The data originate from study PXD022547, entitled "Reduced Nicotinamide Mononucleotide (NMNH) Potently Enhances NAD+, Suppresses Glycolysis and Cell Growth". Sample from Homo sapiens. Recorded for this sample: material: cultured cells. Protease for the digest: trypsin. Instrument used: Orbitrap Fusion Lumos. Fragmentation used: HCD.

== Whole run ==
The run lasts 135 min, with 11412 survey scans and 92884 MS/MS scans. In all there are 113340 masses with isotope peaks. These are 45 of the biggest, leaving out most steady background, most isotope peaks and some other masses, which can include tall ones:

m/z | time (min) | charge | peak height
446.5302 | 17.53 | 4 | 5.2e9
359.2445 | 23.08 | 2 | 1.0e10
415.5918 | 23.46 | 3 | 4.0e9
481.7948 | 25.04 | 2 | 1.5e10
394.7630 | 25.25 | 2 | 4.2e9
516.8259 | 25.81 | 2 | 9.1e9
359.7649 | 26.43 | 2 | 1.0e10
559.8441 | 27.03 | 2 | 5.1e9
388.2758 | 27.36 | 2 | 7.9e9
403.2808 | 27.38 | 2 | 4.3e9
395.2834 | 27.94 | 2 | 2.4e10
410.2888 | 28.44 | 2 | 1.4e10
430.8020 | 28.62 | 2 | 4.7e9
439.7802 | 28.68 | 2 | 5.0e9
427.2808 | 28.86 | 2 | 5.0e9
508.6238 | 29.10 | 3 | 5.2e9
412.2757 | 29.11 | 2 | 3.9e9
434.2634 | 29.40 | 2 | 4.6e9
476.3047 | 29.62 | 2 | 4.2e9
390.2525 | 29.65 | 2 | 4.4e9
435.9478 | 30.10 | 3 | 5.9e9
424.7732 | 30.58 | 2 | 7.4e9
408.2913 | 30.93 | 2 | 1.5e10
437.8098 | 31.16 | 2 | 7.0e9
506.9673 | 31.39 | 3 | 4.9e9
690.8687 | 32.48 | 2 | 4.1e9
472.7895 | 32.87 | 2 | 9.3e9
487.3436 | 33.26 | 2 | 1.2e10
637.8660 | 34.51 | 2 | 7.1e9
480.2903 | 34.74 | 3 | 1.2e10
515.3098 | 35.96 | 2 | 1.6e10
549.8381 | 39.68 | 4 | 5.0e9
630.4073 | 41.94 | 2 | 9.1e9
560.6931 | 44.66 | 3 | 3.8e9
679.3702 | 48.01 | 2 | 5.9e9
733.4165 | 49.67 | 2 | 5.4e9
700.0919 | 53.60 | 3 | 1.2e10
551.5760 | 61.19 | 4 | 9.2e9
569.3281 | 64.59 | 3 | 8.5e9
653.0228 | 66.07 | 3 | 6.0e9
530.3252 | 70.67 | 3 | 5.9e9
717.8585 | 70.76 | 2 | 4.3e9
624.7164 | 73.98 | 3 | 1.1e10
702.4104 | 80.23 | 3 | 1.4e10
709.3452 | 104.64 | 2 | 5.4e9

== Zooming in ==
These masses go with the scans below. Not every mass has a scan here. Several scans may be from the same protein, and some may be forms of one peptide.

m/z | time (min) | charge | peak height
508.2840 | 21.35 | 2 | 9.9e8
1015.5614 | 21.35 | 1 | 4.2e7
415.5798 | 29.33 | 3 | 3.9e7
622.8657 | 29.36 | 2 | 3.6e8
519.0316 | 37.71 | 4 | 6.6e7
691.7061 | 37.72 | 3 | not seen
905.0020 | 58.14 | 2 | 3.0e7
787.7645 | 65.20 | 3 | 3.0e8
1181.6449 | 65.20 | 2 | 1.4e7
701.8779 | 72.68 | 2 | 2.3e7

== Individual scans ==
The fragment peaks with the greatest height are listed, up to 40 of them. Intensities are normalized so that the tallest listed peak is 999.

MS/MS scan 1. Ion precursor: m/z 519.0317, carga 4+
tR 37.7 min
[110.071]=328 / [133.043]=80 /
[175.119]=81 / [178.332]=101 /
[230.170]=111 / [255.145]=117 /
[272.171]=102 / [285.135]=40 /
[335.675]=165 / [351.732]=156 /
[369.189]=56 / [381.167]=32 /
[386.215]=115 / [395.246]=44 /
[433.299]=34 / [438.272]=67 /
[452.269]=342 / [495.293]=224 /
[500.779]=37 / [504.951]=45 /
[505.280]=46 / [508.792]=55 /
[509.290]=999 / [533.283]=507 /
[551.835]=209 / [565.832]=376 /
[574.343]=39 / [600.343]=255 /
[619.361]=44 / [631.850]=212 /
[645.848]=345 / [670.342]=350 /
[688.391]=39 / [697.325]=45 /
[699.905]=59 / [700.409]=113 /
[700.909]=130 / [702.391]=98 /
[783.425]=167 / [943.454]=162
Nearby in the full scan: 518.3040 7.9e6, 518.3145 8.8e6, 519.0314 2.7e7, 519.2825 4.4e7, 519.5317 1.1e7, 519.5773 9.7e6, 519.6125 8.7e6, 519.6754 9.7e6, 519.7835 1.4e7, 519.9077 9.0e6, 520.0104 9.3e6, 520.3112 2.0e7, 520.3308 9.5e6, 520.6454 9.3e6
Likeliest peptide: [TMT6plex]-K[TMT6plex]DSNNLC[Carbamidomethyl]LHFNPR (confidence 0.99)
Protein: Galectin-1 (LGALS1, P09382)
Annotation:
- 110.071: H immonium
- 133.043: C(cam) immonium
- 175.119: y1
- 230.170: cleaved tag
- 255.145: y2-17
- 272.171: y2
- 285.135: internal HF
- 335.675: y5^2
- 351.732: b2^2
- 369.189: y3-17
- 386.215: y3
- 395.246: b3^2
- 452.269: b4^2
- 500.779: b5-17^2
- 509.290: b5^2
- 533.283: y4
- 565.832: b6^2
- 645.848: b7^2
- 670.342: y5
- 702.391: b8^2
- 783.425: y6
- 943.454: y7

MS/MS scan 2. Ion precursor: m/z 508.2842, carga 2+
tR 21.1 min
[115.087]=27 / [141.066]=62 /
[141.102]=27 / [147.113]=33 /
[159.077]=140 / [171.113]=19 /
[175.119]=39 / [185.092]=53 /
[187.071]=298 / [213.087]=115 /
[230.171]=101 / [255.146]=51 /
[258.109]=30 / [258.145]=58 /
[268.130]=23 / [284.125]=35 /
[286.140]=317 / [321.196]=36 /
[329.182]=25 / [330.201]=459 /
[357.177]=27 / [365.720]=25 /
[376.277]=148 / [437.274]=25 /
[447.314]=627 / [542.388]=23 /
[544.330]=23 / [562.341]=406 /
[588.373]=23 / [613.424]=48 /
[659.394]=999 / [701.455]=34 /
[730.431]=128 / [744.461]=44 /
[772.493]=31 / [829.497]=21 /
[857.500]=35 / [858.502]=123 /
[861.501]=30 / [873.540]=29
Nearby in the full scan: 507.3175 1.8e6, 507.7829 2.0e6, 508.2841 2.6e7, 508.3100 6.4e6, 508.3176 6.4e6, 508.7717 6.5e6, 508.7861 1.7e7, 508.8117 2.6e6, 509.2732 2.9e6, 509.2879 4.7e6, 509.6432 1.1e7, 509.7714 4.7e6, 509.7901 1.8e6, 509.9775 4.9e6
Likeliest peptide: GEVAPDAK[TMT6plex] (confidence 0.99)
Protein: Galectin-1 (LGALS1, P09382)
Annotation:
- 159.077: a2
- 171.113: internal VA
- 185.092: internal PD-28
- 187.071: b2
- 213.087: internal PD
- 230.171: cleaved tag
- 258.145: a3
- 268.130: b3-18
- 284.125: internal APD
- 286.140: b3
- 321.196: y4-18^2
- 329.182: a4
- 330.201: y4^2
- 357.177: b4
- 365.720: y5^2
- 376.277: y1
- 447.314: y2
- 544.330: y3-18
- 562.341: y3
- 659.394: y4
- 730.431: y5
- 829.497: y6

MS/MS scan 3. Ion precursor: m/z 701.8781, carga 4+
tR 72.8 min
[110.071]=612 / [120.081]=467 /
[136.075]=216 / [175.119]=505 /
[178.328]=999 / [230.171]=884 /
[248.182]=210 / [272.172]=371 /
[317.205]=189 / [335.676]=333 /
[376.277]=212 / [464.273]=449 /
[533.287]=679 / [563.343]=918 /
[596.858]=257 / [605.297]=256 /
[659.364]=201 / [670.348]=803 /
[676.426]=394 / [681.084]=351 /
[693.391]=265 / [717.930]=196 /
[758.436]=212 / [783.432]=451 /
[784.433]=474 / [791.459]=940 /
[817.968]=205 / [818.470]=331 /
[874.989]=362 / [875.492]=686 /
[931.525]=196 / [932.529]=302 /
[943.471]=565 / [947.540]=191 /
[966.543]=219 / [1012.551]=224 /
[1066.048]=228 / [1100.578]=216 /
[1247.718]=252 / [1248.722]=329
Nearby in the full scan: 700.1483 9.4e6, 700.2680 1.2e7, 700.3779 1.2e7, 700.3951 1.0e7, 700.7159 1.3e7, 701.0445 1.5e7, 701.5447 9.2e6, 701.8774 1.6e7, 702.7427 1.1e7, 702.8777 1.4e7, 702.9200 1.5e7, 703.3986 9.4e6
Against scan 1, this peptide measures about 731.39 Da heavier. The peaks in common include scan 1's y1, y2, y4, y5, y5^2, y6 and y7. Moved by the same mass, divided by the ion's charge: scan 1's b4^2 to 817.968 (b11^2 here), b5^2 to 874.989 (b12^2 here), b6^2 to 931.525 (b13^2 here).
Likeliest peptide: [TMT6plex]-SFVLN[Deamidated]LGK[TMT6plex]DSNNLC[Carbamidomethyl]LHFNPR (confidence 0.98)
Protein: Galectin-1 (LGALS1, P09382)
Annotation:
- 110.071: H immonium
- 120.081: F immonium
- 175.119: y1
- 230.171: cleaved tag
- 272.172: y2
- 317.205: b1
- 335.676: y5^2
- 464.273: b2
- 533.287: y4
- 563.343: b3
- 670.348: y5
- 676.426: b4
- 783.432: y6
- 791.459: b5
- 817.968: b11^2
- 818.470: b11^2 M+1
- 874.989: b12^2
- 875.492: b12^2 M+1
- 931.525: b13^2
- 943.471: y7

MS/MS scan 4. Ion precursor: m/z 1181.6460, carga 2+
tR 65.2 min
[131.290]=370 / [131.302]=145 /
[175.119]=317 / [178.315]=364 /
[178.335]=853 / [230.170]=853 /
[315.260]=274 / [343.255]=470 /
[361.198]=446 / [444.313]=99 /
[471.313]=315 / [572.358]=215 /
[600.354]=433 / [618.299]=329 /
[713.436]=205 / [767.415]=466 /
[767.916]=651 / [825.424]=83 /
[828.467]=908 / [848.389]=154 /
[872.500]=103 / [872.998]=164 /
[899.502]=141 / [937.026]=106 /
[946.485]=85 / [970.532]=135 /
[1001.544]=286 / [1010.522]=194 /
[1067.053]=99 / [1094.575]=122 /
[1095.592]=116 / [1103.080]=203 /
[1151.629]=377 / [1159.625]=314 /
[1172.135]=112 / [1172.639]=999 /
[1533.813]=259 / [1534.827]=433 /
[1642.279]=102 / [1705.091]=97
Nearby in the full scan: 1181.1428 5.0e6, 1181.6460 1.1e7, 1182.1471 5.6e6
Likeliest peptide: [TMT6plex]-LQELDAASK[TMT6plex]VTEQEWR isolated at M+1 (confidence 0.99)
Protein: Clathrin light chain B (CLTB, P09497)
Annotation:
- 175.119: y1
- 230.170: cleaved tag
- 315.260: a1
- 343.255: b1
- 361.198: y2
- 471.313: b2
- 572.358: a3
- 600.354: b3
- 618.299: y4
- 713.436: b4
- 767.415: y11^2
- 767.916: y11^2 M+1
- 828.467: b5
- 848.389: y6
- 872.500: b12^2
- 872.998: b12^2 M+1
- 899.502: b6
- 970.532: b7
- 1172.135: parent-18^2
- 1172.639: parent-17^2
- 1533.813: y11
- 1534.827: y11 M+1

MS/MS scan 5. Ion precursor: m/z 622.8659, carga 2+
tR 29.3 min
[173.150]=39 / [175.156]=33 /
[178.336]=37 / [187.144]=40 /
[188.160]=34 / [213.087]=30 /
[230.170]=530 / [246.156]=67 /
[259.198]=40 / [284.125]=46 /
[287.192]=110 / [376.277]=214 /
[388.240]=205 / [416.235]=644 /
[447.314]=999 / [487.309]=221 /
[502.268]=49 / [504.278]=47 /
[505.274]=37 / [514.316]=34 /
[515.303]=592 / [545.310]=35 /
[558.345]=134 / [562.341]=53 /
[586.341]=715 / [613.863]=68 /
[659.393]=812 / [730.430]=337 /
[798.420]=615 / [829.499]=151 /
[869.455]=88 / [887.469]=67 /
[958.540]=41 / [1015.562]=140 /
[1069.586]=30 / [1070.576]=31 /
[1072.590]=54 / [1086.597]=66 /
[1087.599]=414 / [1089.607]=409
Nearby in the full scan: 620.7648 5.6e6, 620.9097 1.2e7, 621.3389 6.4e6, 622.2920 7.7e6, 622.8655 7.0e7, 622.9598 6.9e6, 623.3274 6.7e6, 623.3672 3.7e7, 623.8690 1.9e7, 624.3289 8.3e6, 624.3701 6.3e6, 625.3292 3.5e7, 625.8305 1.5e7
Against scan 2, this peptide measures about 229.16 Da heavier. Recurring here: that scan's y1, y2, y3, y4, y5 and y6. Moved by the same mass: that scan's b2 to 416.235, b3 to 515.303, b4 to 586.341.
Likeliest peptide: [TMT6plex]-GEVAPDAK[TMT6plex] (confidence 0.99)
Protein: Galectin-1 (LGALS1, P09382)
Annotation:
- 213.087: internal PD
- 230.170: cleaved tag
- 259.198: a1
- 284.125: internal APD
- 287.192: b1
- 376.277: y1
- 388.240: a2
- 416.235: b2
- 447.314: y2
- 487.309: a3
- 515.303: b3
- 545.310: y3-17
- 558.345: a4
- 562.341: y3
- 586.341: b4
- 613.863: parent-18^2
- 659.393: y4
- 730.430: y5
- 798.420: b6
- 829.499: y6
- 869.455: b7
- 958.540: y7

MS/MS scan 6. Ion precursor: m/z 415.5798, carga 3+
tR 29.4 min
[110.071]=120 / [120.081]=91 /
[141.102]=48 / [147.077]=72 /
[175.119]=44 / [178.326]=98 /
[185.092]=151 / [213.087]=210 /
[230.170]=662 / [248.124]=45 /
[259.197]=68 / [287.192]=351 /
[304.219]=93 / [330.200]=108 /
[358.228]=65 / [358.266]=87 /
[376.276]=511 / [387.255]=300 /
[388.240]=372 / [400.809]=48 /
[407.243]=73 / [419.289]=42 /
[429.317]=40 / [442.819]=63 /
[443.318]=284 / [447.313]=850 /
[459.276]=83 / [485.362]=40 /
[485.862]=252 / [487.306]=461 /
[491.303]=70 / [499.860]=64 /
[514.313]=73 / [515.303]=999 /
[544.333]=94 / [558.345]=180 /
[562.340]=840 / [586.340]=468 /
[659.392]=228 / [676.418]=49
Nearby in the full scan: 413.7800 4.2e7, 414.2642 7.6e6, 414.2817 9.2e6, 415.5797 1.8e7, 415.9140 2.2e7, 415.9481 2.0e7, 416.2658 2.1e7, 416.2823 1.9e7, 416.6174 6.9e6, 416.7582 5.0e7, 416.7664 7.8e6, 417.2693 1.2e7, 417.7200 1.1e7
Same neutral mass as scan 5, at another charge and at about the same time. Recurring here: that scan's b1, b3, b4, y1, y2, y3 and y4.
Likeliest peptide: [TMT6plex]-GEVAPDAK[TMT6plex] (confidence 0.99)
Protein: Galectin-1 (LGALS1, P09382)
Annotation:
- 185.092: internal PD-28
- 213.087: internal PD
- 230.170: cleaved tag
- 259.197: a1
- 287.192: b1
- 330.200: y4^2
- 358.266: y1-18
- 376.276: y1
- 388.240: a2
- 447.313: y2
- 487.306: a3
- 515.303: b3
- 544.333: y3-18
- 558.345: a4
- 562.340: y3
- 586.340: b4
- 659.392: y4

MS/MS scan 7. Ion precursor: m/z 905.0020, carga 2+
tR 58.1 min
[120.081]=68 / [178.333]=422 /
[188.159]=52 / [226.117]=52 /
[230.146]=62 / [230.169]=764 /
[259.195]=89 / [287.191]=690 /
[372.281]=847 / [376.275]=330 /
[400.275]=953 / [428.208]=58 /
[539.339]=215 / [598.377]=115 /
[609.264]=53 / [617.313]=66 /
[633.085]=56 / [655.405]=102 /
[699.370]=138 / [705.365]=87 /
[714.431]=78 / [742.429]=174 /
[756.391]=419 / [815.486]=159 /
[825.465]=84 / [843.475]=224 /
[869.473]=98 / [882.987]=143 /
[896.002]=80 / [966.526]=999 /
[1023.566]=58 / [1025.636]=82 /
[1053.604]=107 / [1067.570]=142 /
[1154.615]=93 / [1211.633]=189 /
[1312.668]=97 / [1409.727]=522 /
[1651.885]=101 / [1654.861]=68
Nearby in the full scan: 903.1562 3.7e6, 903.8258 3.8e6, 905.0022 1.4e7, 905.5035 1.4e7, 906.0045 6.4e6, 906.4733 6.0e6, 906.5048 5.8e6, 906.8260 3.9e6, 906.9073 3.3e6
Likeliest peptide: [TMT6plex]-GLPTGSTPLGC[Carbamidomethyl]YK[TMT6plex] (confidence 0.99)
Protein: Glucosamine-6-phosphate deaminase 1 (GNPDA1, P46926) (or a close relative)
Annotation:
- 230.169: cleaved tag
- 259.195: a1
- 287.191: b1
- 372.281: a2
- 376.275: y1
- 400.275: b2
- 539.339: y2
- 598.377: b4
- 699.370: y3
- 705.365: y11^2
- 714.431: a6
- 742.429: b6
- 756.391: y4
- 815.486: a7
- 825.465: b7-18
- 843.475: b7
- 869.473: y5
- 896.002: parent-18^2
- 966.526: y6
- 1053.604: b9
- 1067.570: y7
- 1154.615: y8
- 1211.633: y9
- 1312.668: y10
- 1409.727: y11

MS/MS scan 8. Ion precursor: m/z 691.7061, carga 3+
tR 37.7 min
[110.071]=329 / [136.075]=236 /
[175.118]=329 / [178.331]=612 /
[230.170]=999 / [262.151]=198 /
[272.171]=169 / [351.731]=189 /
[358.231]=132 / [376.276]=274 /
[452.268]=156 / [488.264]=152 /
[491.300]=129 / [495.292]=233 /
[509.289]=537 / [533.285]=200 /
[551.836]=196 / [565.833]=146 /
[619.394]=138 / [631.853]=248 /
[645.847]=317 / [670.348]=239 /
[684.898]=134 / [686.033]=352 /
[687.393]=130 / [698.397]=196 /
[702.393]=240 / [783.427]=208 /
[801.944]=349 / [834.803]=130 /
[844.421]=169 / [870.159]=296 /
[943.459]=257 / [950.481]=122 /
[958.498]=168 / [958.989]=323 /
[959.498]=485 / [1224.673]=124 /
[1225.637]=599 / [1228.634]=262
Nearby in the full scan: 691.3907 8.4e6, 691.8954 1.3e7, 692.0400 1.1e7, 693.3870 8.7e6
Same neutral mass as scan 1, in a different charge state and at about the same time. Recurring here: that scan's b7^2, b8^2, y1, y2, y4, y5, y6 and y7.
Likeliest peptide: [TMT6plex]-K[TMT6plex]DSNNLC[Carbamidomethyl]LHFNPR (confidence 0.99)
Protein: Galectin-1 (LGALS1, P09382)
Annotation:
- 110.071: H immonium
- 175.118: y1
- 230.170: cleaved tag
- 272.171: y2
- 351.731: b2^2
- 452.268: b4^2
- 509.289: b5^2
- 533.285: y4
- 565.833: b6^2
- 645.847: b7^2
- 670.348: y5
- 686.033: parent-17^3
- 702.393: b8^2
- 783.427: y6
- 943.459: y7

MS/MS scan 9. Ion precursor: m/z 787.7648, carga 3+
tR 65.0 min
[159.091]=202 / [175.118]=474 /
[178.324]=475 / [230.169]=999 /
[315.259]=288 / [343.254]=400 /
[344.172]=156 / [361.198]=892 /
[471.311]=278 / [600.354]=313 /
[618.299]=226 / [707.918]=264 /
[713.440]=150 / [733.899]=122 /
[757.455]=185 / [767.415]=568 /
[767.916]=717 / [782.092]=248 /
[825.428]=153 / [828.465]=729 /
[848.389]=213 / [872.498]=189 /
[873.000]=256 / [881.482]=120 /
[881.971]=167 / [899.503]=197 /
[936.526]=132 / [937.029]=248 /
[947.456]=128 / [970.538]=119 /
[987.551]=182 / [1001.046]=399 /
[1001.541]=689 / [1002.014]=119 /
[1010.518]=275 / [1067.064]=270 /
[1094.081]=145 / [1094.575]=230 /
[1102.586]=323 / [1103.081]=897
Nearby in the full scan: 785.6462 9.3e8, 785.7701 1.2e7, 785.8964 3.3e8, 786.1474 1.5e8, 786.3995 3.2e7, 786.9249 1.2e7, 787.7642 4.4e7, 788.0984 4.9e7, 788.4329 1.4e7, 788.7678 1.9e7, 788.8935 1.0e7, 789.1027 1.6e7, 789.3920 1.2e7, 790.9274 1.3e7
Likeliest peptide: [TMT6plex]-LQELDAASK[TMT6plex]VTEQEWR (confidence 0.99)
Protein: Clathrin light chain B (CLTB, P09497)
Annotation:
- 159.091: W immonium
- 175.118: y1
- 230.169: cleaved tag
- 315.259: a1
- 343.254: b1
- 344.172: y2-17
- 361.198: y2
- 471.311: b2
- 600.354: b3
- 618.299: y4
- 707.918: b9^2
- 713.440: b4
- 757.455: b10^2
- 767.415: y11^2
- 767.916: y11^2 M+1
- 782.092: parent-17^3
- 828.465: b5
- 848.389: y6
- 872.498: b12^2
- 873.000: b12^2 M+1
- 899.503: b6
- 936.526: b13^2
- 937.029: b13^2 M+1
- 947.456: y7
- 970.538: b7
- 1001.046: b14^2
- 1001.541: b14^2 M+1
- 1094.081: b15^2
- 1094.575: b15^2 M+1

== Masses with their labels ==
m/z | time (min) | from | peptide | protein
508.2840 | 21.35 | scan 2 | GEVAPDAK[TMT6plex] | LGALS1
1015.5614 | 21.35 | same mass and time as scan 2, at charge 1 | GEVAPDAK[TMT6plex] | LGALS1
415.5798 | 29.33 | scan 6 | [TMT6plex]-GEVAPDAK[TMT6plex] | LGALS1
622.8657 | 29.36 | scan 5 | [TMT6plex]-GEVAPDAK[TMT6plex] | LGALS1
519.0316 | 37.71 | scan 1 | [TMT6plex]-K[TMT6plex]DSNNLC[Carbamidomethyl]LHFNPR | LGALS1
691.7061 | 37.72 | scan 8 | [TMT6plex]-K[TMT6plex]DSNNLC[Carbamidomethyl]LHFNPR | LGALS1
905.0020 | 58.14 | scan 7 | [TMT6plex]-GLPTGSTPLGC[Carbamidomethyl]YK[TMT6plex] | GNPDA1 (or a close relative)
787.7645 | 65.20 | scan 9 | [TMT6plex]-LQELDAASK[TMT6plex]VTEQEWR | CLTB
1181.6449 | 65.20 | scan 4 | [TMT6plex]-LQELDAASK[TMT6plex]VTEQEWR isolated at M+1 | CLTB
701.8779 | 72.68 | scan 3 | [TMT6plex]-SFVLN[Deamidated]LGK[TMT6plex]DSNNLC[Carbamidomethyl]LHFNPR | LGALS1

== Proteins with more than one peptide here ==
- Scans 1, 2, 3, 5, 6 and 8: 3 peptides of Galectin-1 (LGALS1, P09382). These scans cover residues 22-49 of its 135 residues.